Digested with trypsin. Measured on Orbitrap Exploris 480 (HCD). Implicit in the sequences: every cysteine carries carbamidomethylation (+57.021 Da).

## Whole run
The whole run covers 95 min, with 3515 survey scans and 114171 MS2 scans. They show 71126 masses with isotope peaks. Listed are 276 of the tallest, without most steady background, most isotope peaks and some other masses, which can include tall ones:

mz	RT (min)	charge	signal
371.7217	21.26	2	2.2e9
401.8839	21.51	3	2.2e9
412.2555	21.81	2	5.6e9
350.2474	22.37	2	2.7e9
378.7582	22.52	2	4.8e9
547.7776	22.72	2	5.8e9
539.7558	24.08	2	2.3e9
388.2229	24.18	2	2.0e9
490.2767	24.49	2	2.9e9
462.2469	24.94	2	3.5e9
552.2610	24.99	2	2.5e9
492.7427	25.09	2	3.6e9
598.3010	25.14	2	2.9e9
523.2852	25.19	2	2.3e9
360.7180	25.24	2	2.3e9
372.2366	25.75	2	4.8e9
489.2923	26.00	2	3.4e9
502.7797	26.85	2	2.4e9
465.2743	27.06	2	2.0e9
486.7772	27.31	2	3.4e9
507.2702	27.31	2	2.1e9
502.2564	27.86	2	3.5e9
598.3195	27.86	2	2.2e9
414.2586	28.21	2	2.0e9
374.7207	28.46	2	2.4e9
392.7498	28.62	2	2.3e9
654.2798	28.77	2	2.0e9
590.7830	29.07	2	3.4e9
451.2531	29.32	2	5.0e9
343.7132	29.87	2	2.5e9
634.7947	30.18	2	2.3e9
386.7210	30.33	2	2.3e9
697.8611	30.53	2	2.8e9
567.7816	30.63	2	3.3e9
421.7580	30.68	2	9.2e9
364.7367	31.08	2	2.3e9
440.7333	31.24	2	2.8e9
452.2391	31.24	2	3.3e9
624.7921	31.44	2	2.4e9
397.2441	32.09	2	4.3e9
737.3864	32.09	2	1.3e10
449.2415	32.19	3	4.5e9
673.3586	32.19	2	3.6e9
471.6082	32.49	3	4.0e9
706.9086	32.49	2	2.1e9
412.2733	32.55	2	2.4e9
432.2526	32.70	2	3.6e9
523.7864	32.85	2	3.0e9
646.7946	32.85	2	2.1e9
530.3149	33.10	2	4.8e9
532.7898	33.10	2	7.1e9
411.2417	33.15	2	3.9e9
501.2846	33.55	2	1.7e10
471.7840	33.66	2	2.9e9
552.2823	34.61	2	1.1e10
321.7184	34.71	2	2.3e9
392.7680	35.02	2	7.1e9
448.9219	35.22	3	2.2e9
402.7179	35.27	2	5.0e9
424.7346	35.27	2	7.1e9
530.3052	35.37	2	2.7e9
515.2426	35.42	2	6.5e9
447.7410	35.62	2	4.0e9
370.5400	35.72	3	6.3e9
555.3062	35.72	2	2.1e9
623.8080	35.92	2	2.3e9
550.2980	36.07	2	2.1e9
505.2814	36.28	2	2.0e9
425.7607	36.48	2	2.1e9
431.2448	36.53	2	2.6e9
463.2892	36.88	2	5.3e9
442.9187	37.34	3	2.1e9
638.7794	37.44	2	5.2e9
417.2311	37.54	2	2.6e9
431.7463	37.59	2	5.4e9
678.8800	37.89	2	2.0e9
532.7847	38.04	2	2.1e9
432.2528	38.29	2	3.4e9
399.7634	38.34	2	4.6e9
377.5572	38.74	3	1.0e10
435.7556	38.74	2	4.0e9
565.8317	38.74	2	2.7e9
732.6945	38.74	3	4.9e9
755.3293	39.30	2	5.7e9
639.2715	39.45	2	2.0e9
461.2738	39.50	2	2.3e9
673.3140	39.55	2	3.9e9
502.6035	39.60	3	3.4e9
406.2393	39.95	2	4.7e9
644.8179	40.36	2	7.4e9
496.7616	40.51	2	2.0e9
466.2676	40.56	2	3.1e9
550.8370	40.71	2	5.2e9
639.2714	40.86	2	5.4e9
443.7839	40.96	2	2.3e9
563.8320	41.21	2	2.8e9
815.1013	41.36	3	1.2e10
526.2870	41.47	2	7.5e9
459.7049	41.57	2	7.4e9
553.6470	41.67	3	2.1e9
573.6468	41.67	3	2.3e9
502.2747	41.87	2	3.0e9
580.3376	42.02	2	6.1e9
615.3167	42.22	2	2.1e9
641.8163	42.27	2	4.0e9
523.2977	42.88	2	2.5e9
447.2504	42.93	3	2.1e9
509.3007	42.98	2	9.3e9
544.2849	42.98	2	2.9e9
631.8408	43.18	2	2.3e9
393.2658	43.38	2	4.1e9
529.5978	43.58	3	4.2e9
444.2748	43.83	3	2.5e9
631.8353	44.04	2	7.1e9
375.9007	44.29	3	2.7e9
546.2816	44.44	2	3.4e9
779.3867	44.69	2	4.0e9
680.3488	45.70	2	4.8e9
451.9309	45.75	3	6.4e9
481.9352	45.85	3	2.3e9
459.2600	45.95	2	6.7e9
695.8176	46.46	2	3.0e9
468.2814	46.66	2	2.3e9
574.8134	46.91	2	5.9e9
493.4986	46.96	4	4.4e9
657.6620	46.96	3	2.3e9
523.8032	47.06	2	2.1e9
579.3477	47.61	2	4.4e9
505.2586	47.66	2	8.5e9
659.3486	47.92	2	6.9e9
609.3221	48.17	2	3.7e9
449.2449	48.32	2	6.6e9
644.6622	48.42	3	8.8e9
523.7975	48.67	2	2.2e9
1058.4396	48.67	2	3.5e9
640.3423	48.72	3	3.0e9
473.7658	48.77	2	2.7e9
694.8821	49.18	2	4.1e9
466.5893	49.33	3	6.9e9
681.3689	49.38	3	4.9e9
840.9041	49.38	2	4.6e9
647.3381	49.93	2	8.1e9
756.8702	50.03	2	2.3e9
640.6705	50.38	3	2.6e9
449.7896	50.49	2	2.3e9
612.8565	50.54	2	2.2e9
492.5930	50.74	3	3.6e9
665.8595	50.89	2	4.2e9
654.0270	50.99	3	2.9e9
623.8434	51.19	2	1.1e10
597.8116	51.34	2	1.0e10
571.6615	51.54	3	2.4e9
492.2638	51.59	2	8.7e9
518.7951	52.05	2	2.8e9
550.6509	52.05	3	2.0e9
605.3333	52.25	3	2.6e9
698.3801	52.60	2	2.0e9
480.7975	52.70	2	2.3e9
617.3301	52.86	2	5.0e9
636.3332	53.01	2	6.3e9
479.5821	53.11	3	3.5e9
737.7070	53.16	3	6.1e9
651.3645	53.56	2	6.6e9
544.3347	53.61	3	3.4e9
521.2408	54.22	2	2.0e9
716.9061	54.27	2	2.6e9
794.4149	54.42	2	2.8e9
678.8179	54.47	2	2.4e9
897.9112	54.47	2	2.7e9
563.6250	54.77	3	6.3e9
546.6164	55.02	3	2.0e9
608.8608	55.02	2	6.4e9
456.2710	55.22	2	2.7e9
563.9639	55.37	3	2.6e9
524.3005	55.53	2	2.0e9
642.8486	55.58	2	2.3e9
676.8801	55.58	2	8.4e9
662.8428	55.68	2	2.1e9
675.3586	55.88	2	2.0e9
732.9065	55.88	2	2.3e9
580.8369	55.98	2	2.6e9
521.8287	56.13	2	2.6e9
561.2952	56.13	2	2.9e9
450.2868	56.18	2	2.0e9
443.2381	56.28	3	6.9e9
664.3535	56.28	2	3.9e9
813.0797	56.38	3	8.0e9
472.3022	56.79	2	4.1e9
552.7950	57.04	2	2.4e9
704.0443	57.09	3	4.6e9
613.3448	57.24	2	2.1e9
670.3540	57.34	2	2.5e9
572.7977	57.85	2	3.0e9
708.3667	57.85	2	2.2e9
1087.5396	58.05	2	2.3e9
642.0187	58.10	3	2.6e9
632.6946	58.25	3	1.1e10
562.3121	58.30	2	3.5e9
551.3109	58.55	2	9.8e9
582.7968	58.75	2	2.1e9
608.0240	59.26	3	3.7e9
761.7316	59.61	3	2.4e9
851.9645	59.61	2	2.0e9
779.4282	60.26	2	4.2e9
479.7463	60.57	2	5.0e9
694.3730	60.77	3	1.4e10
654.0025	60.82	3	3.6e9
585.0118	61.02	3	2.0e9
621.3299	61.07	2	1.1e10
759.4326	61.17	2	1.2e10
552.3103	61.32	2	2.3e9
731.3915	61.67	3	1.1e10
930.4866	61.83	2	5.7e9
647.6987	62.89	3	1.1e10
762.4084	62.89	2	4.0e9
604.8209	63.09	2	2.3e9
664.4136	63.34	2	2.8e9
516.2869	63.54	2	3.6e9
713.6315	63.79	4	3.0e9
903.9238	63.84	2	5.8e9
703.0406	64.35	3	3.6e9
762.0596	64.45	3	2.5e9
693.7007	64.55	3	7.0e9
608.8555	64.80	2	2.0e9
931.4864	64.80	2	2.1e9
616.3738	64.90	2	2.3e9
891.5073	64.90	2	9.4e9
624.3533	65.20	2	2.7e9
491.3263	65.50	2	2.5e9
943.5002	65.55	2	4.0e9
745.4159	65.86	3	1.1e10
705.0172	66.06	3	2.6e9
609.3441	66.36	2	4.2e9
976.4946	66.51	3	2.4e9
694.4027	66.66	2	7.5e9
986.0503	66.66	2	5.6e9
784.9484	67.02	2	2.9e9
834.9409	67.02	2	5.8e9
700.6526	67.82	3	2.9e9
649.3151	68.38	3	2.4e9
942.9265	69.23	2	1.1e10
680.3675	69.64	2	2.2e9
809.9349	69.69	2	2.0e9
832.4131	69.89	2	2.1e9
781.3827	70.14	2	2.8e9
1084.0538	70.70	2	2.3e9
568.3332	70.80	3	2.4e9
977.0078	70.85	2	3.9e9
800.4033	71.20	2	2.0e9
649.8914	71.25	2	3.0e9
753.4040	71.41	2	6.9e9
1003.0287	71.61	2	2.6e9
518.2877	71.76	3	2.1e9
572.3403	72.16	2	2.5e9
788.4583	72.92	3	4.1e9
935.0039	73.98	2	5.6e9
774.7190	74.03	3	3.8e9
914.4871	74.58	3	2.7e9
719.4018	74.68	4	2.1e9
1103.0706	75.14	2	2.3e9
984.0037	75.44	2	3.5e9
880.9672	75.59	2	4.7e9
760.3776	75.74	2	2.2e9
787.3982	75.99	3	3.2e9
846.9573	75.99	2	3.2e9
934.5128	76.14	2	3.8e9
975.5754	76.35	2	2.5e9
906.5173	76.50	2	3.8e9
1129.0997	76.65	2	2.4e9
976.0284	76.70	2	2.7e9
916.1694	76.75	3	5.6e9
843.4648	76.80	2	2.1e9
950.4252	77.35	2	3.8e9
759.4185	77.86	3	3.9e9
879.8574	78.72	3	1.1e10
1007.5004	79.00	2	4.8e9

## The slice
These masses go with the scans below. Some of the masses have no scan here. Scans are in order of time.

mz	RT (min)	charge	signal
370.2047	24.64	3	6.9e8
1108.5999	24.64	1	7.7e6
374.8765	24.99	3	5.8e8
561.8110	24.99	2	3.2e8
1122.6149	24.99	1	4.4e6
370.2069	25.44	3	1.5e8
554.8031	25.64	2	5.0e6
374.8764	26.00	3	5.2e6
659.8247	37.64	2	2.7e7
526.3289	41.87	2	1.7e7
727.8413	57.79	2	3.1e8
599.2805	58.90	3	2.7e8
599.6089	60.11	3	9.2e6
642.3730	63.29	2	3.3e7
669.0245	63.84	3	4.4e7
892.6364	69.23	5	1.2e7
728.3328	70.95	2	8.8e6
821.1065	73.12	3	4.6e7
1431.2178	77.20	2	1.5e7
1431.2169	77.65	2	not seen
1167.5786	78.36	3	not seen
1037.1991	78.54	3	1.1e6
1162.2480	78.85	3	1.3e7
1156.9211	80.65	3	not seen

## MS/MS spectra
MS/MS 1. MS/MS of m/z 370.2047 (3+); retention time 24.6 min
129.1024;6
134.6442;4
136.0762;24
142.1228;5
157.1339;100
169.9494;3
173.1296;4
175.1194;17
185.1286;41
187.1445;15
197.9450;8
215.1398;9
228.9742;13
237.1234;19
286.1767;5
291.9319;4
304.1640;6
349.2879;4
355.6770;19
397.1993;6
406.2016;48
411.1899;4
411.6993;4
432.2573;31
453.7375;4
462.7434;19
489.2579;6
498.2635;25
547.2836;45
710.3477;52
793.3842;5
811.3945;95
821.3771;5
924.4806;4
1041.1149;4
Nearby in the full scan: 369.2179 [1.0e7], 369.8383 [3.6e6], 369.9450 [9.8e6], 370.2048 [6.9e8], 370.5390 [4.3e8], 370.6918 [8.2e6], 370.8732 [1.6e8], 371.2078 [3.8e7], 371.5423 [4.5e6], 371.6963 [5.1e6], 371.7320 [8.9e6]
Top candidate: IALTYDKER
Conf.: almost certain, 99%
Fragment ions:
* 136.08 = imm. Y
* 157.13 = a2
* 175.12 = y1
* 185.13 = b2
* 187.14 = int LT-CO
* 215.14 = int LT
* 286.18 = int ALT
* 304.16 = y2
* 355.68 = y5^2+
* 397.20 = y6-H2O^2+
* 406.20 = y6^2+
* 432.26 = y3
* 453.74 = y7-H2O^2+
* 462.74 = y7^2+
* 489.26 = y8-H2O^2+
* 498.26 = y8^2+
* 547.28 = y4
* 710.35 = y5
* 793.38 = y6-H2O
* 811.39 = y6
* 924.48 = y7

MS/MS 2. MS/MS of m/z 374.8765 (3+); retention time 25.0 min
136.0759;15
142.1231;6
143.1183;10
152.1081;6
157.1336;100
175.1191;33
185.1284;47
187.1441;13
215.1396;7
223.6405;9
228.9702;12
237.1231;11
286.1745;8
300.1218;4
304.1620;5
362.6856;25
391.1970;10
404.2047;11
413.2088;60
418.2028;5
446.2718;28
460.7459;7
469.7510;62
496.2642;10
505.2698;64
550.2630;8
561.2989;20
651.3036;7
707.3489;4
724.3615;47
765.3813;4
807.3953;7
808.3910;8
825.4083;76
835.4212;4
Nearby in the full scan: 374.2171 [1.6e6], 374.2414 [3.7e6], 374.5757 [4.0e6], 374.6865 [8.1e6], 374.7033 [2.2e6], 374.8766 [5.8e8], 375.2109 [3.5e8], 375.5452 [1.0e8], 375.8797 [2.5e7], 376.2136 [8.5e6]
Against scan 1, the neutral mass is about 14.02 Da heavier. Recurring here: scan 1's b2, y1 and y2. Moved by the same mass, divided by the ion's charge: scan 1's y3 to 446.27, y4 to 561.30, y5 to 724.36, y5^2+ to 362.69, y6 to 825.41.
Top candidate: IALTYDK(me)ER
Conf.: highly likely, 85%
Fragment ions:
* 136.08 = imm. Y
* 157.13 = a2
* 175.12 = y1
* 185.13 = b2
* 187.14 = int LT-CO
* 215.14 = int LT
* 223.64 = y3^2+
* 286.17 = int ALT
* 304.16 = y2
* 362.69 = y5^2+
* 404.20 = y6-H2O^2+
* 413.21 = y6^2+
* 446.27 = y3
* 460.75 = y7-H2O^2+
* 469.75 = y7^2+
* 496.26 = y8-H2O^2+
* 505.27 = y8^2+
* 561.30 = y4
* 724.36 = y5
* 807.40 = y6-H2O
* 808.39 = y6-NH3
* 825.41 = y6

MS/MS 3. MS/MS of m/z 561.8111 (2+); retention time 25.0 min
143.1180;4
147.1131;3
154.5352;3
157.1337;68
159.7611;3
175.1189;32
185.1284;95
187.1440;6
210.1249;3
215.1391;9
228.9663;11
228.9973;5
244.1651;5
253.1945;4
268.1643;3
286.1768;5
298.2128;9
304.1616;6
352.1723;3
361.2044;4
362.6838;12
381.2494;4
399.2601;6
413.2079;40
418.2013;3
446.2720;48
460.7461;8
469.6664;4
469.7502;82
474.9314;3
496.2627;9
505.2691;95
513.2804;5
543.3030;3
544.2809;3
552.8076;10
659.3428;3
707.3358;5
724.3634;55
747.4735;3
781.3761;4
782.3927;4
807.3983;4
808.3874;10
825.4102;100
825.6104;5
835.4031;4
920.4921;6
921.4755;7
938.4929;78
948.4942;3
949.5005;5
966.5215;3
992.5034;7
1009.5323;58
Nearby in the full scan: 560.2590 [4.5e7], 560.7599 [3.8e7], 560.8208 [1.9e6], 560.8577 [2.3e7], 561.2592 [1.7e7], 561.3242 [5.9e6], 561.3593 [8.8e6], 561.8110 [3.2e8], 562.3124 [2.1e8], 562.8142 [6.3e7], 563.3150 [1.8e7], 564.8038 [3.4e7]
Same neutral mass as scan 2, at another charge and at about the same time. Recurring here: scan 2's y2, y3, y5, y5^2+, y6, y6^2+, y7^2+ and y8^2+.
Top candidate: IALTYDK(me)ER
Conf.: highly likely, 85%
Fragment ions:
* 157.13 = a2
* 175.12 = y1
* 185.13 = b2
* 187.14 = int LT-CO
* 215.14 = int LT
* 268.16 = int ALT-H2O
* 286.18 = int ALT
* 298.21 = b3
* 304.16 = y2
* 362.68 = y5^2+
* 381.25 = b4-H2O
* 399.26 = b4
* 413.21 = y6^2+
* 446.27 = y3
* 460.75 = y7-H2O^2+
* 469.75 = y7^2+
* 496.26 = y8-H2O^2+
* 505.27 = y8^2+
* 552.81 = prec-H2O^2+
* 659.34 = b6-H2O
* 707.34 = y5-NH3
* 724.36 = y5
* 807.40 = y6-H2O
* 808.39 = y6-NH3
* 825.41 = y6
* 920.49 = y7-H2O
* 921.48 = y7-NH3
* 938.49 = y7
* 992.50 = y8-NH3
* 1009.53 = y8

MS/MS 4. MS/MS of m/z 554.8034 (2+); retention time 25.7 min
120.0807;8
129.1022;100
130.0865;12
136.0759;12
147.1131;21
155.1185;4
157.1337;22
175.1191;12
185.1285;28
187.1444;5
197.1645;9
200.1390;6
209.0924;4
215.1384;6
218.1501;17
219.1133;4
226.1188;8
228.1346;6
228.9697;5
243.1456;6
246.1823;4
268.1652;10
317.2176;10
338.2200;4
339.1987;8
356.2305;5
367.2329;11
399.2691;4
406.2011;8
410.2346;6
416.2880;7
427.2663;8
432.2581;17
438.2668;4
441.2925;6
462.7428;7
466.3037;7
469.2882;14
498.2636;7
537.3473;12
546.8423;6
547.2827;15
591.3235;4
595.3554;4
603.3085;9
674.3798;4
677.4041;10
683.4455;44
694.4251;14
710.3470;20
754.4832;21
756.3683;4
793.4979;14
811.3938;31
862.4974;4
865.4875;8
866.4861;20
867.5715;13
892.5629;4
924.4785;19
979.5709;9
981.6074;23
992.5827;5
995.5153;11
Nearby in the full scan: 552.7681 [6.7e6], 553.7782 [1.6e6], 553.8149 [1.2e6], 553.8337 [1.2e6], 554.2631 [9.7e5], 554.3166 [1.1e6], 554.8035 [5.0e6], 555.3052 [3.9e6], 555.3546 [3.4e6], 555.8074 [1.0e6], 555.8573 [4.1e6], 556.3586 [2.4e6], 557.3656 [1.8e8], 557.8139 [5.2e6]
Same neutral mass as scan 1, in a different charge state. Shared peaks include scan 1's y3, y4, y5, y6, y6^2+, y7, y7^2+ and y8^2+.
Top candidate: IALTYDKER
Conf.: almost certain, 99%
Fragment ions:
* 136.08 = imm. Y
* 157.13 = a2
* 175.12 = y1
* 185.13 = b2
* 406.20 = y6^2+
* 432.26 = y3
* 462.74 = y7^2+
* 498.26 = y8^2+
* 547.28 = y4
* 710.35 = y5
* 811.39 = y6
* 924.48 = y7
* 995.52 = y8

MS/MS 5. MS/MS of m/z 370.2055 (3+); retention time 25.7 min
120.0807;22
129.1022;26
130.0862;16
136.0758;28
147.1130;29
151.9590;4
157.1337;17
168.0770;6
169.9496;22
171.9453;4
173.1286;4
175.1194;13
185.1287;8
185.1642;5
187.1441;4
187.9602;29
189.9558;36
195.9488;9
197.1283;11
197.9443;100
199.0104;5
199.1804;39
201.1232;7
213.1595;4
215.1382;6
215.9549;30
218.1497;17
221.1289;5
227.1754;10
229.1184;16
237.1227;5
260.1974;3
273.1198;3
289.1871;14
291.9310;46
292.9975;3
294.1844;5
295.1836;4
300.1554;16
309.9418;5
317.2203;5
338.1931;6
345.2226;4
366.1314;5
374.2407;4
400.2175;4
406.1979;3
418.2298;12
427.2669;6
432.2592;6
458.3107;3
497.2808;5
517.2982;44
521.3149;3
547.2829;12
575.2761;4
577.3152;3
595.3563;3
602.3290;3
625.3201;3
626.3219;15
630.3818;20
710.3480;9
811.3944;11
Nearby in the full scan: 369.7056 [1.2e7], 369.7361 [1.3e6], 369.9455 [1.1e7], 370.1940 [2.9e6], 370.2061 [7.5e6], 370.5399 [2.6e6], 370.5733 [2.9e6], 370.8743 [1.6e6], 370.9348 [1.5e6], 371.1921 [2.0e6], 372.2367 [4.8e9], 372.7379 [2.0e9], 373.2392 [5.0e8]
The same precursor as scan 1. Shared peaks include scan 1's b2, y1, y3, y4, y5, y6 and y6^2+.
Top candidate: IALTYDKER
Conf.: highly likely, 90%
Fragment ions:
* 136.08 = imm. Y
* 157.13 = a2
* 175.12 = y1
* 185.13 = b2
* 406.20 = y6^2+
* 432.26 = y3
* 547.28 = y4
* 710.35 = y5
* 811.39 = y6

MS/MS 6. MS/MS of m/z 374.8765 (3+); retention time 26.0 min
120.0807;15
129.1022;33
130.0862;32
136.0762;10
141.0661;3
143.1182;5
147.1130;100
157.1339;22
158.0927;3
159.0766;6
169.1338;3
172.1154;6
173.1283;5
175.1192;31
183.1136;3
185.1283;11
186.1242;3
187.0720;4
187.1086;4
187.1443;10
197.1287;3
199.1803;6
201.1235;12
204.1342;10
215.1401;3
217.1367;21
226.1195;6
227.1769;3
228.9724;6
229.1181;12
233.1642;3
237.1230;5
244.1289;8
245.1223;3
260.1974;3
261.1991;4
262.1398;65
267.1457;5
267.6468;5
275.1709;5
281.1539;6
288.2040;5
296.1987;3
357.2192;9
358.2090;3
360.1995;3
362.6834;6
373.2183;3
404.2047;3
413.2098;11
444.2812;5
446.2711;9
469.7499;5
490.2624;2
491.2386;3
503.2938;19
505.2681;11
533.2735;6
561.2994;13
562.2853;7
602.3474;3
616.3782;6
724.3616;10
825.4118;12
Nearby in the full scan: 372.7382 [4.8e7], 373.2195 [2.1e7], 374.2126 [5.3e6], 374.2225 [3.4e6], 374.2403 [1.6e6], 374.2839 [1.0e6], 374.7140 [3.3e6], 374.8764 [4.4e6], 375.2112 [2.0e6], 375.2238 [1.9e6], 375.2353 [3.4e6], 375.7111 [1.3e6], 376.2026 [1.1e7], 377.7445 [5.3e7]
The same precursor as scan 2. Shared peaks include that scan's y3, y4, y5, y5^2+, y6, y6^2+, y7^2+ and y8^2+.
Top candidate: IALTYDK(me)ER
Conf.: more likely than not, 65%
Also possible: IALTYDKE(me)R, less likely, 20%
Fragment ions under the best match:
* 136.08 = imm. Y
* 157.13 = a2
* 158.09 = y1-NH3
* 175.12 = y1
* 185.13 = b2
* 281.15 = y4^2+
* 362.68 = y5^2+
* 404.20 = y6-H2O^2+
* 413.21 = y6^2+
* 446.27 = y3
* 469.75 = y7^2+
* 505.27 = y8^2+
* 561.30 = y4
* 724.36 = y5
* 825.41 = y6

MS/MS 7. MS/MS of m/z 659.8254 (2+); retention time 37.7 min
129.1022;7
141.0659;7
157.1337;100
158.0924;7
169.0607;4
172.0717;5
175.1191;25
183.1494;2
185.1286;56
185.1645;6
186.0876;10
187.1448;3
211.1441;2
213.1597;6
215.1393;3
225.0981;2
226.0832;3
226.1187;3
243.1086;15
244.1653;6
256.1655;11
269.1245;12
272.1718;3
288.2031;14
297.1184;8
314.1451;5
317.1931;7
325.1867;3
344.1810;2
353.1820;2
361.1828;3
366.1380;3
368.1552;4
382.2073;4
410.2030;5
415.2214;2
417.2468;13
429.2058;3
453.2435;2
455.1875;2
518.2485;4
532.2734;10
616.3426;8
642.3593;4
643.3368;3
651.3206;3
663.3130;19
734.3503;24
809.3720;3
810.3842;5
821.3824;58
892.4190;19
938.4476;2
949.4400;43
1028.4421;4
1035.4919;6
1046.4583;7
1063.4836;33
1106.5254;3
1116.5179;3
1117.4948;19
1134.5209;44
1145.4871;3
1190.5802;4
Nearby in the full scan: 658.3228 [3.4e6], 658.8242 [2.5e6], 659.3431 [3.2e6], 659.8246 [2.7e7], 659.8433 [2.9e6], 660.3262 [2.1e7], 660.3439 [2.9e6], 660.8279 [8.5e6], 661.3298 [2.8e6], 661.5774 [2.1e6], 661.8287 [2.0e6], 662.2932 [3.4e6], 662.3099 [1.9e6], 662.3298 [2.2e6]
Top candidate: AIANGASAMDELR
Conf.: almost certain, 99%
Fragment ions:
* 157.13 = a2
* 158.09 = y1-NH3
* 172.07 = int NG
* 175.12 = y1
* 185.13 = b2
* 186.09 = int AN
* 243.11 = int ANG
* 256.17 = b3
* 288.20 = y2
* 314.15 = int ANGA
* 353.18 = b4-NH3
* 410.20 = b5-NH3
* 417.25 = y3
* 532.27 = y4
* 663.31 = y5
* 734.35 = y6
* 821.38 = y7
* 892.42 = y8
* 949.44 = y9
* 1046.46 = y10-NH3
* 1063.48 = y10
* 1116.52 = y11-H2O
* 1117.49 = y11-NH3
* 1134.52 = y11

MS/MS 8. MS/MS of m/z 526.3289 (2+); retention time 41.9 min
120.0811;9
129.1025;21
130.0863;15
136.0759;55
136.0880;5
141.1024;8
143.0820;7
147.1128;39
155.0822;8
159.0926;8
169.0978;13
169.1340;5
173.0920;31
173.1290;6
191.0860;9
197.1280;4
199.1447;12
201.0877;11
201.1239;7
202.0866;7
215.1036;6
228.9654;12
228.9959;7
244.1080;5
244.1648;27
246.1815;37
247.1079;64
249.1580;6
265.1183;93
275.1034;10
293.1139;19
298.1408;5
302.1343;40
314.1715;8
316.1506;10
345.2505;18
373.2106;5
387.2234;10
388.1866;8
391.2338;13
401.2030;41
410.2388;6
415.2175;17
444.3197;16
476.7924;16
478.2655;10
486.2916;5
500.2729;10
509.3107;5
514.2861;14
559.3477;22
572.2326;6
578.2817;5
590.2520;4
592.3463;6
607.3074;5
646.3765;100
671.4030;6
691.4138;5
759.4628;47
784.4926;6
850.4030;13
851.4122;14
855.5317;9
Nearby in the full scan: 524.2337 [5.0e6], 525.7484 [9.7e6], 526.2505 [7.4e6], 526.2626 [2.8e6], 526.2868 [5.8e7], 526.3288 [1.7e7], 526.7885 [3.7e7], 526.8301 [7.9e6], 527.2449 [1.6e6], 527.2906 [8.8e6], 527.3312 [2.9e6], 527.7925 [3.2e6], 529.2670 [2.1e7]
Top candidate: VPAIQVTVPK
Conf.: highly likely, 90%
Fragment ions:
* 129.10 = y1-H2O
* 130.09 = y1-NH3
* 147.11 = y1
* 169.13 = a2
* 197.13 = b2
* 244.16 = y2
* 476.79 = y9^2+
* 509.31 = b5
* 671.40 = y6
* 691.41 = b7-H2O
* 784.49 = y7
* 855.53 = y8
Apparently also in the isolation window: EYLSDVVVK, 2+, precursor 526.29. Ions: y2 246.18, b2 293.11, y3 345.25, y4 444.32, y5 559.35, y6 646.38, y7 759.46

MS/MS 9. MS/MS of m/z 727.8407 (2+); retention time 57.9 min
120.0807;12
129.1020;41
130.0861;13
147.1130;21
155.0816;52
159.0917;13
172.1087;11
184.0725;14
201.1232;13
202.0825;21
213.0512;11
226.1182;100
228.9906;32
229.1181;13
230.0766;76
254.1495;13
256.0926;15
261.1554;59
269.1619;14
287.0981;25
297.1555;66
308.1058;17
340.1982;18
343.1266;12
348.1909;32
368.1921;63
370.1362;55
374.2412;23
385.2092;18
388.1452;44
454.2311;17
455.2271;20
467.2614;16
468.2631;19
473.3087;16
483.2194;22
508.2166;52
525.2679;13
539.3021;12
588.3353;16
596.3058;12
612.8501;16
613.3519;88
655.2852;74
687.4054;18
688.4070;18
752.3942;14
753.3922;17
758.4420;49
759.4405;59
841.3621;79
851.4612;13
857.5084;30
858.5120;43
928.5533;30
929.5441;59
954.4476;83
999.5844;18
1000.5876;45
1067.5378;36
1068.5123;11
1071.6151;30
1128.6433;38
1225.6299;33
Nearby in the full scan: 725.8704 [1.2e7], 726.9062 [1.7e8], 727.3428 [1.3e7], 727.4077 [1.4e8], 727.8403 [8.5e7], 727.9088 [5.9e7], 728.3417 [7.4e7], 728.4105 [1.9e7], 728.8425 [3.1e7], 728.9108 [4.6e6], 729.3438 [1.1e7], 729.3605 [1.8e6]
Top candidate: NDGTILWFCSNK
Conf.: almost certain, 99%
Fragment ions:
* 120.08 = imm. F
* 129.10 = y1-H2O
* 130.09 = y1-NH3
* 147.11 = y1
* 159.09 = imm. W
* 202.08 = a2
* 213.05 = b2-NH3
* 230.08 = b2
* 261.16 = y2
* 287.10 = b3
* 348.19 = y3
* 370.14 = b4-H2O
* 388.15 = b4
* 483.22 = b5-H2O
* 508.22 = y4
* 525.27 = y8-H2O^2+
* 596.31 = b6-H2O
* 655.29 = y5
* 841.36 = y6
* 954.45 = y7
* 1067.54 = y8
Apparently also in the isolation window: LDPGAAAVAVDVINK, 2+, precursor 726.91. Ions: b2 229.12, y3 374.24, b5 454.23, y4 473.31, y5 588.34, y6 687.41, y7 758.44, y8 857.51, y10 999.58

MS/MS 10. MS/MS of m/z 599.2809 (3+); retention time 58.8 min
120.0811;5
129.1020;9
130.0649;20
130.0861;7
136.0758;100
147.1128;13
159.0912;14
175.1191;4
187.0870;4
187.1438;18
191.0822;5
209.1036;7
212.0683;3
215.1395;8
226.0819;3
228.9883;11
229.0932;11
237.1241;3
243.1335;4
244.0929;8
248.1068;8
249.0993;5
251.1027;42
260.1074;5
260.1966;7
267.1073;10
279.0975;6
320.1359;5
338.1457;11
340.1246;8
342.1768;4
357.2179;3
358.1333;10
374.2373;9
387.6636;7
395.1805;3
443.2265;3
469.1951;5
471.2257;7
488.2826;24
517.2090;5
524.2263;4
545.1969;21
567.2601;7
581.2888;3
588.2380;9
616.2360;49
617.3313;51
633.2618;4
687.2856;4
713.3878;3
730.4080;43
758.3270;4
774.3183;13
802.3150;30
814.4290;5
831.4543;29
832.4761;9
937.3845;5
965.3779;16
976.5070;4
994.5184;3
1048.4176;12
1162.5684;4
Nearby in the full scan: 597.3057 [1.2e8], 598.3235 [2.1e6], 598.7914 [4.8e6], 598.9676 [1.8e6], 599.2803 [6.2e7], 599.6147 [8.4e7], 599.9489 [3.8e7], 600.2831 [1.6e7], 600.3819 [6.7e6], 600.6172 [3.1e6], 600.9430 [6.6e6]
Top candidate: DYEHAWYTLENNLK
Conf.: almost certain, 99%
Fragment ions:
* 129.10 = y1-H2O
* 130.09 = y1-NH3
* 136.08 = imm. Y
* 147.11 = y1
* 159.09 = imm. W
* 187.14 = int TL-CO
* 209.10 = int HA
* 215.14 = int TL
* 226.08 = int EN-H2O
* 229.09 = int NN
* 243.13 = int LE
* 244.09 = int EN
* 249.10 = int EH-H2O
* 251.10 = a2
* 260.20 = y2
* 267.11 = int EH
* 279.10 = b2
* 320.14 = int EHA-H2O
* 338.15 = int EHA
* 340.12 = int ENN-H2O
* 342.18 = int NNL
* 358.13 = int ENN
* 374.24 = y3
* 395.18 = int HAW
* 488.28 = y4
* 524.23 = int EHAW
* 545.20 = b4
* 588.24 = a5
* 616.24 = b5
* 713.39 = y6-NH3
* 730.41 = y6
* 774.32 = a6
* 802.32 = b6
* 814.43 = y7-NH3
* 831.45 = y7
* 937.38 = a7
* 965.38 = b7
* 976.51 = y8-H2O
* 994.52 = y8
* 1048.42 = b8-H2O

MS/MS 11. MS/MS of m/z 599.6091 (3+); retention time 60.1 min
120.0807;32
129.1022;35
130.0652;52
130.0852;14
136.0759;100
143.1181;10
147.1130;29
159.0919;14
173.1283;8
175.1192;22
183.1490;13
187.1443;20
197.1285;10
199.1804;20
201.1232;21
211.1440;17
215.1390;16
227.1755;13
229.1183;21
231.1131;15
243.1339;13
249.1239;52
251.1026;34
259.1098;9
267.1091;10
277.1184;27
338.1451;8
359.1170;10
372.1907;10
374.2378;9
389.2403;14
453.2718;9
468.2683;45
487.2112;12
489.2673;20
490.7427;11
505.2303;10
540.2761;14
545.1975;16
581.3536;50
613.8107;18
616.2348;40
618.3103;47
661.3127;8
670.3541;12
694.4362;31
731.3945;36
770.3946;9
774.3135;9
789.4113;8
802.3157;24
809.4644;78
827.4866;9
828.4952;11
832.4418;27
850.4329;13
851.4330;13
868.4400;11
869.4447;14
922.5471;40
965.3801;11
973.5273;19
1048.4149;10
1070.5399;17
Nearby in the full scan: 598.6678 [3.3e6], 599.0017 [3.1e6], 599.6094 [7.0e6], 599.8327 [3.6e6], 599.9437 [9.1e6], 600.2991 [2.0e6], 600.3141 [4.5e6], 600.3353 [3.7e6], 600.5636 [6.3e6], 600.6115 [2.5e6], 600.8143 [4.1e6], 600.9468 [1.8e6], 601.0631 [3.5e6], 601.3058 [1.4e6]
Relative to scan 10, the neutral mass is about 0.98 Da heavier. The peaks in common include scan 10's b4, b5, b6, b7, y1 and y3. Moved by the same mass: that scan's y4 to 489.27, y6 to 731.39, y7 to 832.44.
Top candidate: DYEHAWYTLEN(deam)NLK
Conf.: highly likely, 90%
Also possible: DYEHAWYTLENN(deam)LK, less likely, 5%
Fragment ions under the best match:
* 129.10 = y1-H2O
* 130.09 = y1-NH3
* 136.08 = imm. Y
* 147.11 = y1
* 159.09 = imm. W
* 251.10 = a2
* 338.15 = int EHA
* 359.12 = int EN(deam)N
* 374.24 = y3
* 489.27 = y4
* 545.20 = b4
* 616.23 = b5
* 618.31 = y5
* 731.39 = y6
* 802.32 = b6
* 832.44 = y7
* 965.38 = b7
* 1048.41 = b8-H2O

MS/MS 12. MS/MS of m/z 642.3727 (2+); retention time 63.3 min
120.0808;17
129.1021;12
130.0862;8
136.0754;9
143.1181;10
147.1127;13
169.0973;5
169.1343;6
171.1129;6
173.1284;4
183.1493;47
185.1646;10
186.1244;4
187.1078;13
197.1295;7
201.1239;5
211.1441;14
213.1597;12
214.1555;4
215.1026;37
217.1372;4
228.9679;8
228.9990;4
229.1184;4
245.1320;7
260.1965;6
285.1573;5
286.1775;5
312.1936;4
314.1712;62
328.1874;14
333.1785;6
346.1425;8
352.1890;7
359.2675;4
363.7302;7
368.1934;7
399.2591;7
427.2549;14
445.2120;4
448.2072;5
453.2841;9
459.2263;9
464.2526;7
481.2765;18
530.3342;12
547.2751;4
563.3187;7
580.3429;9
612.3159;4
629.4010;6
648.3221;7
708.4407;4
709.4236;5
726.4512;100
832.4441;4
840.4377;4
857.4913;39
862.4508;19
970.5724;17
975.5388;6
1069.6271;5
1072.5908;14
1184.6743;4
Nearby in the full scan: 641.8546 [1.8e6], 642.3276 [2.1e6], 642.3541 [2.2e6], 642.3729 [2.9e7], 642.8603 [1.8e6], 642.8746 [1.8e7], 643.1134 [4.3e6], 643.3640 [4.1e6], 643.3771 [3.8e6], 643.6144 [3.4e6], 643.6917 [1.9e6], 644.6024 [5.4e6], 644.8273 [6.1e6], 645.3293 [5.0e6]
Top candidate: VDVLMPVGNLVK
Conf.: almost certain, 99%
Fragment ions:
* 129.10 = y1-H2O
* 130.09 = y1-NH3
* 147.11 = y1
* 169.13 = int PV-CO
* 185.16 = int VL-CO
* 187.11 = a2
* 197.13 = int PV
* 213.16 = int VL
* 215.10 = b2
* 217.14 = int LM-CO
* 245.13 = int LM
* 285.16 = int GNL
* 286.18 = a3
* 314.17 = b3
* 328.19 = int DVL
* 359.27 = y3
* 363.73 = y7^2+
* 368.19 = int PVGN
* 399.26 = a4
* 427.25 = b4
* 459.23 = int DVLM
* 481.28 = int PVGNL
* 530.33 = y5
* 580.34 = int PVGNLV
* 629.40 = y6
* 709.42 = y7-NH3
* 726.45 = y7
* 857.49 = y8
* 970.57 = y9
* 1069.63 = y10
* 1184.67 = y11

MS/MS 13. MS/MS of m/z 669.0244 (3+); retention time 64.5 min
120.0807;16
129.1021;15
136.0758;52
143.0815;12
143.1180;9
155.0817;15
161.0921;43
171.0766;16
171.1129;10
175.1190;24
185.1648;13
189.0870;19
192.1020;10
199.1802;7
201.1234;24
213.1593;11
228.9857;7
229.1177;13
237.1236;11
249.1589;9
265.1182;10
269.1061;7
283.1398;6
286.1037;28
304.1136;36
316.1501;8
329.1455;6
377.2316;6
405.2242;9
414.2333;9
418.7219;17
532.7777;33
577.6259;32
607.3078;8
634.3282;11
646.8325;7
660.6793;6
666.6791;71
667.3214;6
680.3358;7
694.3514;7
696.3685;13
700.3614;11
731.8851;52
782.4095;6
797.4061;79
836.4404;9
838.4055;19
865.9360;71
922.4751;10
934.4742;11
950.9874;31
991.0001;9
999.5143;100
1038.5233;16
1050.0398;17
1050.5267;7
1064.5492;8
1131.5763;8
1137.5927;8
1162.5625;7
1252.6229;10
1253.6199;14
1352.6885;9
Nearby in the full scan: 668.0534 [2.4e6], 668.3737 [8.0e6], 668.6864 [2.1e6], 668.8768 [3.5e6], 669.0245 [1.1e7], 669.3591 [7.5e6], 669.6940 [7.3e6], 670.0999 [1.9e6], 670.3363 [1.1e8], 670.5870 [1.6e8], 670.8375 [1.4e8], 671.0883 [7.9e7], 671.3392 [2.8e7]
Top candidate: LGDGVVLVDVSIGSEFKDK(fo)
Conf.: less likely, 25%
Also possible: LGDGVVLVDVSIGSEFK(fo)DK, less likely, 10%
Fragment ions under the best match:
* 120.08 = imm. F
* 143.12 = a2
* 171.11 = b2
* 694.35 = y5
* 838.41 = y7
* 1038.52 = y9
* 1137.59 = y10
* 1252.62 = y11
* 1253.62 = y11 iso1

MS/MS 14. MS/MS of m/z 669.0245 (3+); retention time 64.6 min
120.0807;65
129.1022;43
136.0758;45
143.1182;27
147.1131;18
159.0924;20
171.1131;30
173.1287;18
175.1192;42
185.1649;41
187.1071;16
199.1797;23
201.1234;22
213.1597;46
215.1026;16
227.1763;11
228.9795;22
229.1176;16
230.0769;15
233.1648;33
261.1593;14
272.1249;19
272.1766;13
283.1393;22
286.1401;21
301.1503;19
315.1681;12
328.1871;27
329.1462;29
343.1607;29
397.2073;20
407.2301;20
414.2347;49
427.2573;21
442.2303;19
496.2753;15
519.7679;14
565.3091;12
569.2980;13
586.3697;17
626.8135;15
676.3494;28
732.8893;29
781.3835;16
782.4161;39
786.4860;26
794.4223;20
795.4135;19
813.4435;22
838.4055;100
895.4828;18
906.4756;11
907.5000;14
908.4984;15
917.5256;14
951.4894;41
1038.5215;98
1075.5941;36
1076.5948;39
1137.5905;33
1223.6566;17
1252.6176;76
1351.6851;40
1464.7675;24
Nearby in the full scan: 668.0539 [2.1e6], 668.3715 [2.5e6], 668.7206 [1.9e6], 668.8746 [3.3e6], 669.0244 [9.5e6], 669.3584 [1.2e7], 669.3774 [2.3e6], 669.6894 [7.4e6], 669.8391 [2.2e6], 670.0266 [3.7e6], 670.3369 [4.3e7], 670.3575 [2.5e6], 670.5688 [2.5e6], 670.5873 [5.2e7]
Top candidate: LGDGVVLVDVSIGS(fo)EFKDK
Conf.: about even, 60%
Fragment ions:
* 120.08 = imm. F
* 129.10 = y1-H2O
* 143.12 = a2
* 147.11 = y1
* 171.11 = b2
* 173.13 = int SI-CO
* 185.16 = int VL-CO
* 187.11 = y3-NH3^2+
* 201.12 = int SI
* 213.16 = int VL
* 215.10 = int VD
* 230.08 = int GDG
* 272.12 = int DGV
* 286.14 = b3
* 315.17 = a4
* 328.19 = int LVD
* 329.15 = int GDGV
* 343.16 = b4
* 427.26 = int VLVD
* 442.23 = b5
* 519.77 = y9^2+
* 569.30 = y10^2+
* 626.81 = y11^2+
* 676.35 = y12^2+
* 732.89 = y13^2+
* 781.38 = y6
* 782.42 = y14^2+
* 838.41 = y7
* 951.49 = y8
* 1038.52 = y9
* 1137.59 = y10
* 1252.62 = y11
* 1351.69 = y12
* 1464.77 = y13

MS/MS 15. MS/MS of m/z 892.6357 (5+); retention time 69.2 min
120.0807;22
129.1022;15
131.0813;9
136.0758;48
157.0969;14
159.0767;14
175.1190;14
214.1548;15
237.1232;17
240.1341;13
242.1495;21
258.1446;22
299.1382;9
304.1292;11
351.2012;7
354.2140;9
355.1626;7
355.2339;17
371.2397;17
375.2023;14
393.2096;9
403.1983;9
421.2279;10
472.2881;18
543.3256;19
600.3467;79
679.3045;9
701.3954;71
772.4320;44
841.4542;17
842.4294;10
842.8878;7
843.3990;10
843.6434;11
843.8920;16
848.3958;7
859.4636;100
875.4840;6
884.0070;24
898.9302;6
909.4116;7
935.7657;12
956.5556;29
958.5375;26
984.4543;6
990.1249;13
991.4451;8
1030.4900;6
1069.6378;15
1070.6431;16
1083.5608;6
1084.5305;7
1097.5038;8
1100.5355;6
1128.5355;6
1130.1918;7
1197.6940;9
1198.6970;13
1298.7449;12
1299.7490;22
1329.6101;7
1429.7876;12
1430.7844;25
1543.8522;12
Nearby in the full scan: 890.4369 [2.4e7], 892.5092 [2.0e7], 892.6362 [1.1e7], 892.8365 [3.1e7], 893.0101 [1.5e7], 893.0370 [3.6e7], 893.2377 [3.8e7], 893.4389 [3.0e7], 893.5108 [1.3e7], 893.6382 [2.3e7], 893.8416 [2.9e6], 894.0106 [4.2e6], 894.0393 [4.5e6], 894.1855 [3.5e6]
Top candidate: VGTYYGCQMLRPEQIMGFESAYKPHSLEDLVSATGATPVR
Conf.: highly likely, 90%
Fragment ions:
* 120.08 = imm. F
* 129.10 = a2
* 131.08 = int GT-CO
* 136.08 = imm. Y
* 157.10 = b2
* 159.08 = int GT
* 175.12 = y1
* 240.13 = b3-H2O
* 258.14 = b3
* 351.20 = y7^2+
* 354.21 = y3-NH3
* 355.16 = int PEQ
* 371.24 = y3
* 403.20 = b4-H2O
* 421.23 = y9-H2O^2+
* 472.29 = y4
* 543.33 = y5
* 600.35 = y6
* 679.30 = int PHSLED
* 701.40 = y7
* 772.43 = y8
* 841.45 = y9-H2O
* 842.43 = y9-NH3
* 859.46 = y9
* 898.93 = b15^2+
* 958.54 = y10
* 984.45 = b17-NH3^2+
* 1130.19 = b29^3+
* 1329.61 = b11
Apparently also in the isolation window: QLIMTQIALEQVQLR, 2+, precursor 892.51. Ions: b2 242.15, b3 355.23, y8 956.56, y9 1069.64, y10 1197.69, y11 1298.74, y12 1429.79

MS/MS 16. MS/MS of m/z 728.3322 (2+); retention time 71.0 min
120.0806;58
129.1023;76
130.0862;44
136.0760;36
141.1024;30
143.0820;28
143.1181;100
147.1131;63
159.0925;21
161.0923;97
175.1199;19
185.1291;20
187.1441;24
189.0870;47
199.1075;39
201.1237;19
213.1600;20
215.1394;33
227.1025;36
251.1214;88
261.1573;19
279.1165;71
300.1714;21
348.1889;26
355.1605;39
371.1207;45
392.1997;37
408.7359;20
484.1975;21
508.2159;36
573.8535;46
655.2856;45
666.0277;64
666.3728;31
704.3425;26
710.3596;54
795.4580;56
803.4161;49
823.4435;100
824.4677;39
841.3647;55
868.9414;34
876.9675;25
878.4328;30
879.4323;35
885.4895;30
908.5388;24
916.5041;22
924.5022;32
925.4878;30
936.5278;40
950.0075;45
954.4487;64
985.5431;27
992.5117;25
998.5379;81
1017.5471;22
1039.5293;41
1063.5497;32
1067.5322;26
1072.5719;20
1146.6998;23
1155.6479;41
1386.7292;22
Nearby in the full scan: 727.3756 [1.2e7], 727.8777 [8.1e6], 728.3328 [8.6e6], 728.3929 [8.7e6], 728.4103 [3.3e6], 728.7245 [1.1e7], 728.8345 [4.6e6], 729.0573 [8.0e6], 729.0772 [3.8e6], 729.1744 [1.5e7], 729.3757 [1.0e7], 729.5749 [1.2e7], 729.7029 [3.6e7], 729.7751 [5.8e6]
Compared with scan 9, this peptide measures about 0.98 Da heavier. Recurring here: that scan's y1, y2, y3, y4, y5, y6, y7 and y8.
Top candidate: N(deam)DGTILWFCSNK
Conf.: almost certain, 98%
Fragment ions:
* 120.08 = imm. F
* 129.10 = y1-H2O
* 130.09 = y1-NH3
* 147.11 = y1
* 159.09 = imm. W
* 261.16 = y2
* 348.19 = y3
* 371.12 = b4-H2O
* 484.20 = b5-H2O
* 508.22 = y4
* 655.29 = y5
* 841.36 = y6
* 954.45 = y7
* 1067.53 = y8

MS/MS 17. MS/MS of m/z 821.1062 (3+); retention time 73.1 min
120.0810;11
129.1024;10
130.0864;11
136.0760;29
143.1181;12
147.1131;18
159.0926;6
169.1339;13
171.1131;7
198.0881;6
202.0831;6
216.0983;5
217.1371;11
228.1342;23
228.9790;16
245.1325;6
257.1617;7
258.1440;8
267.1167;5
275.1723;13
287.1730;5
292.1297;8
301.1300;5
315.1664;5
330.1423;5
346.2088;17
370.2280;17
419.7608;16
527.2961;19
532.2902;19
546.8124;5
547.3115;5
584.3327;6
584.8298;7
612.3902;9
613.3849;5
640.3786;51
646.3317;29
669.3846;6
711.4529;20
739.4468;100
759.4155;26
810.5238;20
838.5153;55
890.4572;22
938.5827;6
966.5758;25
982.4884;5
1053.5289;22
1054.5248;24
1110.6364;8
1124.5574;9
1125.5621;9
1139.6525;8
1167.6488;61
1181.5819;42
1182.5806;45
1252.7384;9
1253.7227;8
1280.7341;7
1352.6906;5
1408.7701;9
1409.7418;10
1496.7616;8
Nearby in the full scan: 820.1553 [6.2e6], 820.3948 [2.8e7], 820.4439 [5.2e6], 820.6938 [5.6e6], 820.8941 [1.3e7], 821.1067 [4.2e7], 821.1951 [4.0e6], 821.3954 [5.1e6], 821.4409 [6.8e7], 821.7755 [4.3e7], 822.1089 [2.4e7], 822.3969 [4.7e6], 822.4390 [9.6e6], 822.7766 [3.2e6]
Top candidate: RGEIALVVQSGGIGAYMLNWAQK
Conf.: almost certain, 99%
Fragment ions:
* 129.10 = y1-H2O
* 130.09 = y1-NH3
* 136.08 = imm. Y
* 143.12 = int GI-CO
* 147.11 = y1
* 159.09 = imm. W
* 171.11 = int GI
* 198.09 = int QS-H2O
* 202.08 = int SGG
* 216.10 = int QS
* 217.14 = int ML-CO
* 228.13 = int VQ
* 245.13 = int ML
* 257.16 = y2-H2O
* 258.14 = y2-NH3
* 275.17 = y2
* 292.13 = int GAY
* 301.13 = int NW
* 315.17 = int VQS
* 330.14 = int QSGG
* 346.21 = y3
* 370.23 = b7^2+
* 419.76 = b8^2+
* 527.30 = b5
* 532.29 = y4
* 546.81 = b11-H2O^2+
* 547.31 = b11-H2O^2+ iso1
* 584.33 = b12^2+
* 584.83 = b12^2+ iso1
* 640.38 = b6
* 646.33 = y5
* 669.38 = b14^2+
* 711.45 = a7
* 739.45 = b7
* 759.42 = y6
* 810.52 = a8
* 838.52 = b8
* 890.46 = y7
* 938.58 = a9
* 966.58 = b9
* 1053.53 = y8
* 1054.52 = y8 iso1
* 1110.64 = b11
* 1124.56 = y9
* 1125.56 = y9 iso1
* 1139.65 = a12
* 1167.65 = b12
* 1181.58 = y10
* 1182.58 = y10 iso1
* 1252.74 = a13
* 1280.73 = b13

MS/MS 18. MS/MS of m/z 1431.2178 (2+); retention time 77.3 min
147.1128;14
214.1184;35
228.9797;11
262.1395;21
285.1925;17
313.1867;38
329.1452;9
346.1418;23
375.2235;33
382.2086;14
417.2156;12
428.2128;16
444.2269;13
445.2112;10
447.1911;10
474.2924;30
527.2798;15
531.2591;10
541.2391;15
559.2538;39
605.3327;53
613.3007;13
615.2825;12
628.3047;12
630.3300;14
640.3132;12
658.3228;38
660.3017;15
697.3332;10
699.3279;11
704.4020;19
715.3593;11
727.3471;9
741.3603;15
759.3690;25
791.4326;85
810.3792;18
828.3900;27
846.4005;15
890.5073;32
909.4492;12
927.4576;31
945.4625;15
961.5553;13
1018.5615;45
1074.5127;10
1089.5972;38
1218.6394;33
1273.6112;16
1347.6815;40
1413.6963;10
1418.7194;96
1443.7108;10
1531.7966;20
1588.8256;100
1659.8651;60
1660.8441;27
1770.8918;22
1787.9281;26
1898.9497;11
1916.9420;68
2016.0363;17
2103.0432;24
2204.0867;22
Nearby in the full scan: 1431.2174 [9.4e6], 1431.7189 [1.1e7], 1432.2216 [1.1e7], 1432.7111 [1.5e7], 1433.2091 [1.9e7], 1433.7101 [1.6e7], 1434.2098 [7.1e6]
Top candidate: GGVVMDVTSVEQAGIAEEAGAVSVMVLDK
Conf.: almost certain, 99%
Fragment ions:
* 147.11 = y1
* 214.12 = b3
* 262.14 = y2
* 285.19 = a4
* 313.19 = b4
* 329.15 = int EQA
* 346.14 = int VMD
* 375.22 = y3
* 417.22 = int VSVM
* 428.21 = int VEQA
* 444.23 = b5
* 445.21 = int VVMD
* 447.19 = int MDVT
* 474.29 = y4
* 531.26 = a6
* 541.24 = b6-H2O
* 559.25 = b6
* 605.33 = y5
* 630.33 = a7
* 640.31 = b7-H2O
* 658.32 = b7
* 704.40 = y6
* 741.36 = b8-H2O
* 759.37 = b8
* 791.43 = y7
* 828.39 = b9-H2O
* 846.40 = b9
* 890.51 = y8
* 927.46 = b10-H2O
* 945.46 = b10
* 1018.56 = y10
* 1074.51 = b11
* 1089.60 = y11
* 1218.64 = y12
* 1273.61 = b13
* 1347.68 = y13
* 1418.72 = y14
* 1443.71 = b15
* 1531.80 = y15
* 1588.83 = y16
* 1659.87 = y17
* 1770.89 = y18-NH3
* 1787.93 = y18
* 1898.95 = y19-H2O
* 2016.04 = y20

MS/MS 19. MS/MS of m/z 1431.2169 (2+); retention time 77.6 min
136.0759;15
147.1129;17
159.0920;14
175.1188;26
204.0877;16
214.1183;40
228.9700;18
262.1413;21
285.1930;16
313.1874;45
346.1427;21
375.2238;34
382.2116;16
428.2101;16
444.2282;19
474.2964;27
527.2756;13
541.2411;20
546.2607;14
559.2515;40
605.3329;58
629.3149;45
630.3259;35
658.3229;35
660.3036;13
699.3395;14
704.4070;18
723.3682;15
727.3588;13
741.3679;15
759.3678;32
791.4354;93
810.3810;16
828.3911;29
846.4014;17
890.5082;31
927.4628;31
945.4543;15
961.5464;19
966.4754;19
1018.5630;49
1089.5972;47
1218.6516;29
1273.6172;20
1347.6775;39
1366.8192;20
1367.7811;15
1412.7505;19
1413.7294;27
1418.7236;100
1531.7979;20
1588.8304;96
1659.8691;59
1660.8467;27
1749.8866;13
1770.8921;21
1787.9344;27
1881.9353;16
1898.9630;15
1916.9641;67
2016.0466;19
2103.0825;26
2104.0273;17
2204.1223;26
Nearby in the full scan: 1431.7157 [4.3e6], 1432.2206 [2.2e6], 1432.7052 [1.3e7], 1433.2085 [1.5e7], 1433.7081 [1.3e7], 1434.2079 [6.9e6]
The same precursor as scan 18 and at about the same time. The peaks in common include that scan's y12, y13, y14, y15, y16, y17, y18 and y20.
Top candidate: GGVVMDVTSVEQAGIAEEAGAVSVMVLDK
Conf.: almost certain, 99%
Fragment ions:
* 147.11 = y1
* 214.12 = b3
* 262.14 = y2
* 285.19 = a4
* 313.19 = b4
* 346.14 = int VMD
* 375.22 = y3
* 444.23 = b5
* 474.30 = y4
* 541.24 = b6-H2O
* 559.25 = b6
* 605.33 = y5
* 630.33 = a7
* 658.32 = b7
* 704.41 = y6
* 741.37 = b8-H2O
* 759.37 = b8
* 791.44 = y7
* 828.39 = b9-H2O
* 846.40 = b9
* 890.51 = y8
* 927.46 = b10-H2O
* 945.45 = b10
* 961.55 = y9
* 1018.56 = y10
* 1089.60 = y11
* 1218.65 = y12
* 1273.62 = b13
* 1347.68 = y13
* 1418.72 = y14
* 1531.80 = y15
* 1588.83 = y16
* 1659.87 = y17
* 1770.89 = y18-NH3
* 1787.93 = y18
* 1898.96 = y19-H2O
* 1916.96 = y19
* 2016.05 = y20
* 2103.08 = y21
* 2204.12 = y22

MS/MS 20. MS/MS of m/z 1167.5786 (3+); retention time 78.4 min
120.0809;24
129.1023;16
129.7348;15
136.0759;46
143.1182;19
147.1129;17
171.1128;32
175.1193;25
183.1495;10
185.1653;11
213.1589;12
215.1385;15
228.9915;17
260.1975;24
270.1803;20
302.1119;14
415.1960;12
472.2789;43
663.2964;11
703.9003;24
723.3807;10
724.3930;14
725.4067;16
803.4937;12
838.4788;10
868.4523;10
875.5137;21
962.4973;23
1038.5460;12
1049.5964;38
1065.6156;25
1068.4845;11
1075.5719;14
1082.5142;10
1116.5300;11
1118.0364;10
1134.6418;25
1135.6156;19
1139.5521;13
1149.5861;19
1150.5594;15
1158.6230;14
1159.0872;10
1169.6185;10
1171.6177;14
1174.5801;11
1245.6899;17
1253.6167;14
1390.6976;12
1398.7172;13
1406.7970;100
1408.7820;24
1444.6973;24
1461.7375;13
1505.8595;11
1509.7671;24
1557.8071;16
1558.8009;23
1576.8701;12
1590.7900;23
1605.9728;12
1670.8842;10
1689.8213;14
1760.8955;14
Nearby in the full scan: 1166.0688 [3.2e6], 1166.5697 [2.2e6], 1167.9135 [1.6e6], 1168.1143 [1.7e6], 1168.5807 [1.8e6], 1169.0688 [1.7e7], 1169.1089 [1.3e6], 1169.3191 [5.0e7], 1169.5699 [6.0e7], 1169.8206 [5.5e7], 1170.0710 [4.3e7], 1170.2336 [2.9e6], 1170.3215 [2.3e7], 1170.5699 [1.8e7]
Top candidate: VAVVDW(ox)DTDVYM(ox)TAYYAVPMIGAVLHTVNVR
Conf.: less likely, 30%
Fragment ions:
* 136.08 = imm. Y
* 143.12 = a2
* 171.11 = b2
* 175.12 = y1
* 270.18 = b3
* 703.90 = y13^2+
* 725.41 = y6
* 838.48 = y7
* 1065.62 = y10
* 1116.53 = b10
* 1406.80 = y13
* 1505.86 = y14

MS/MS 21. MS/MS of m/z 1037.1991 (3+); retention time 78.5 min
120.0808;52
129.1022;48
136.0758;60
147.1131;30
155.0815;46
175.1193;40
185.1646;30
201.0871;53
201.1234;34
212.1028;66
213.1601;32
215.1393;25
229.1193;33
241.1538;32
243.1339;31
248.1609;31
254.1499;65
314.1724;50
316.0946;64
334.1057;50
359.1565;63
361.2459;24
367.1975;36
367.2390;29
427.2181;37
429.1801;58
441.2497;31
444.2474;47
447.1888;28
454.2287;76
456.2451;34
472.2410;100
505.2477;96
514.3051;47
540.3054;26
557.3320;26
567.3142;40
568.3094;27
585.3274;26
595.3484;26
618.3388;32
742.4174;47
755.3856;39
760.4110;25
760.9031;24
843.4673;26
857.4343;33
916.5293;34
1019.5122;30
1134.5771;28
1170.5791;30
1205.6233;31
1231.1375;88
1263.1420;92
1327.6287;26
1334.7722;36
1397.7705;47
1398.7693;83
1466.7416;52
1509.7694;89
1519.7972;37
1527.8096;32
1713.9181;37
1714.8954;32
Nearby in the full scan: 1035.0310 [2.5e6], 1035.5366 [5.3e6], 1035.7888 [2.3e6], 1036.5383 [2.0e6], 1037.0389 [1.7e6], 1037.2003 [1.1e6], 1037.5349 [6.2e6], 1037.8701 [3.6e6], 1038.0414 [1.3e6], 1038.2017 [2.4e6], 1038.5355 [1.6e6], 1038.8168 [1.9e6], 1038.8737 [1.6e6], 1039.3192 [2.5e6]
Top candidate: GTAELIPGVLFIDDAHM(ox)LDIETFSFLTK
Conf.: highly likely, 90%
Fragment ions:
* 120.08 = imm. F
* 129.10 = y1-H2O
* 147.11 = y1
* 212.10 = b3-H2O
* 248.16 = y2
* 254.15 = int PGV
* 314.17 = int AEL
* 359.16 = b4
* 361.25 = y3
* 444.25 = a5
* 454.23 = b5-H2O
* 472.24 = b5
* 514.31 = int PGVLF
* 557.33 = a6
* 567.31 = b6-H2O
* 585.33 = b6
* 595.35 = y5
* 742.42 = y6
* 843.47 = y7
* 1205.62 = y21-H2O^2+
* 1231.14 = y22-CH4SO^2+
* 1263.14 = y22^2+

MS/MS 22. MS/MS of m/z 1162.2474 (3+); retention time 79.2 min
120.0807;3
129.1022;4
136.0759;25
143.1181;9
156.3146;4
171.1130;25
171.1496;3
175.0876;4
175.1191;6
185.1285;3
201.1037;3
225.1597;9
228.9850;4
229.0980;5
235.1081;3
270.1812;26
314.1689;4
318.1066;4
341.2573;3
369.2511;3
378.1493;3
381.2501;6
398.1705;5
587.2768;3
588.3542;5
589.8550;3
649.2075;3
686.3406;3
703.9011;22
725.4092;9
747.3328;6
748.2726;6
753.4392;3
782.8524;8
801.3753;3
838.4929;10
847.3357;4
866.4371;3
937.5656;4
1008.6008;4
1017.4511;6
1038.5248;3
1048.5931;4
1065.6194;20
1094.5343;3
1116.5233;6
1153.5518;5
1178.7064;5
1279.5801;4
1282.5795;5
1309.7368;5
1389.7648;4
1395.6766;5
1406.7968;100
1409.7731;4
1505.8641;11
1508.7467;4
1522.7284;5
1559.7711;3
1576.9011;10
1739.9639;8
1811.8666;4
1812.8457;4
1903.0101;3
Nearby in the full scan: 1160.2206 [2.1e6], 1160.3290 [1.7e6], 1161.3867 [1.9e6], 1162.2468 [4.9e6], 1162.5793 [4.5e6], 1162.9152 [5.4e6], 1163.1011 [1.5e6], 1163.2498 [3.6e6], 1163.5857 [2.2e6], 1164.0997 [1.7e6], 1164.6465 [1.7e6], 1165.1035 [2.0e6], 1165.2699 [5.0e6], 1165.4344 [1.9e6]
Top candidate: VAVVDW(ox)DTDVYMTAYYAVPMIGAVLHTVNVR
Conf.: highly likely, 90%
Also possible: VAVVDWDTDVYM(ox)TAYYAVPMIGAVLHTVNVR, less likely, 5%
Fragment ions under the best match:
* 136.08 = imm. Y
* 143.12 = a2
* 171.11 = b2
* 175.12 = y1
* 235.11 = int AY
* 270.18 = b3
* 314.17 = int VVD
* 318.11 = int DW(ox)
* 341.26 = a4
* 369.25 = b4
* 398.17 = int AYY
* 588.35 = y5
* 589.86 = y11^2+
* 686.34 = b6
* 703.90 = y13^2+
* 725.41 = y6
* 753.44 = y14^2+
* 801.38 = b7
* 838.49 = y7
* 937.57 = y8
* 1008.60 = y9
* 1017.45 = b9
* 1048.59 = y10-NH3
* 1065.62 = y10
* 1116.52 = b10
* 1178.71 = y11
* 1279.58 = b11
* 1309.74 = y12
* 1389.76 = y13-NH3
* 1406.80 = y13
* 1505.86 = y14
* 1576.90 = y15
* 1739.96 = y16
* 1903.01 = y17

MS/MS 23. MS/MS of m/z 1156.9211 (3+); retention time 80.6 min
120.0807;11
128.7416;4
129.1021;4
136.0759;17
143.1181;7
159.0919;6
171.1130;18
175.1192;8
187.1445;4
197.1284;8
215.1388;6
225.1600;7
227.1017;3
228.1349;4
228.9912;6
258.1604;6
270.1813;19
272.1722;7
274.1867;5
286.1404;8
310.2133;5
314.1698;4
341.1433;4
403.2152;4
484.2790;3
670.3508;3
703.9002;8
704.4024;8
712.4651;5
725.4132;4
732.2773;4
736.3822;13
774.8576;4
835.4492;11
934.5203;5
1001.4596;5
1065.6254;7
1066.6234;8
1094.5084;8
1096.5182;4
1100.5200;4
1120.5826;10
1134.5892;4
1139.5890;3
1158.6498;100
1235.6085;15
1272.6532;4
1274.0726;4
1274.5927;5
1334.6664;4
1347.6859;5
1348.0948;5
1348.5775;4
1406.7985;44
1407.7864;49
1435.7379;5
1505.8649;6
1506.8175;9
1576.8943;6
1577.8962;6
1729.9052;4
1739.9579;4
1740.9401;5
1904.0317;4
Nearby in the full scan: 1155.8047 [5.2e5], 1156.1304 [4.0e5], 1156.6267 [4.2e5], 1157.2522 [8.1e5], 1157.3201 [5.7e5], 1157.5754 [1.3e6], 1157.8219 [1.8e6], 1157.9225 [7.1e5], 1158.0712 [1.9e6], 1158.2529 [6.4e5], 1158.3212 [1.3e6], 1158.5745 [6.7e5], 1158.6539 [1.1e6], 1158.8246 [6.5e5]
Compared with scan 22, this peptide measures about 15.98 Da lighter. The peaks in common include that scan's y1, y6, y10, y13, y13^2+, y14, y15 and y16. Shifted by that mass: scan 22's b6 to 670.35, b9 to 1001.46, b10 to 1100.52.
Top candidate: VAVVDWDTDVYMTAYYAVPMIGAVLHTVNVR
Conf.: highly likely, 90%
Fragment ions:
* 136.08 = imm. Y
* 143.12 = a2
* 159.09 = imm. W
* 171.11 = b2
* 175.12 = y1
* 228.13 = int GAV
* 270.18 = b3
* 274.19 = y2
* 314.17 = int VVD
* 484.28 = b5
* 670.35 = b6
* 703.90 = y13^2+
* 704.40 = y13^2+ iso1
* 725.41 = y6
* 1001.46 = b9
* 1065.63 = y10
* 1066.62 = y10 iso1
* 1100.52 = b10
* 1406.80 = y13
* 1505.86 = y14
* 1576.89 = y15
* 1577.90 = y15 iso1
* 1739.96 = y16

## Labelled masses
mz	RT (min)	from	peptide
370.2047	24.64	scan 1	IALTYDKER
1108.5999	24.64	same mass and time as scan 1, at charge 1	IALTYDKER
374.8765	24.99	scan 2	IALTYDK(me)ER
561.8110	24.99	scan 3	IALTYDK(me)ER
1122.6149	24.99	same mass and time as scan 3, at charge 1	IALTYDK(me)ER
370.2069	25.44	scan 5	IALTYDKER
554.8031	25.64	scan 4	IALTYDKER
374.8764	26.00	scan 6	IALTYDK(me)ER (site uncertain)
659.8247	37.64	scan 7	AIANGASAMDELR
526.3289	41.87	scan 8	VPAIQVTVPK
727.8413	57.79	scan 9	NDGTILWFCSNK
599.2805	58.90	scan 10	DYEHAWYTLENNLK
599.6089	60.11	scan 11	DYEHAWYTLEN(deam)NLK (site uncertain)
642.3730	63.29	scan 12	VDVLMPVGNLVK
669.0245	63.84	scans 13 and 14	LGDGVVLVDVSIGS(fo)EFKDK (uncertain)
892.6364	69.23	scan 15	VGTYYGCQMLRPEQIMGFESAYKPHSLEDLVSATGATPVR
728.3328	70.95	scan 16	N(deam)DGTILWFCSNK
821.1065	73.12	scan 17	RGEIALVVQSGGIGAYMLNWAQK
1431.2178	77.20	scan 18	GGVVMDVTSVEQAGIAEEAGAVSVMVLDK
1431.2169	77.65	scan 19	GGVVMDVTSVEQAGIAEEAGAVSVMVLDK
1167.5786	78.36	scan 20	VAVVDW(ox)DTDVYM(ox)TAYYAVPMIGAVLHTVNVR (only a guess)
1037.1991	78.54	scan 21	GTAELIPGVLFIDDAHM(ox)LDIETFSFLTK
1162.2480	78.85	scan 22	VAVVDW(ox)DTDVYMTAYYAVPMIGAVLHTVNVR (site uncertain)
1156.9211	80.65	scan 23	VAVVDWDTDVYMTAYYAVPMIGAVLHTVNVR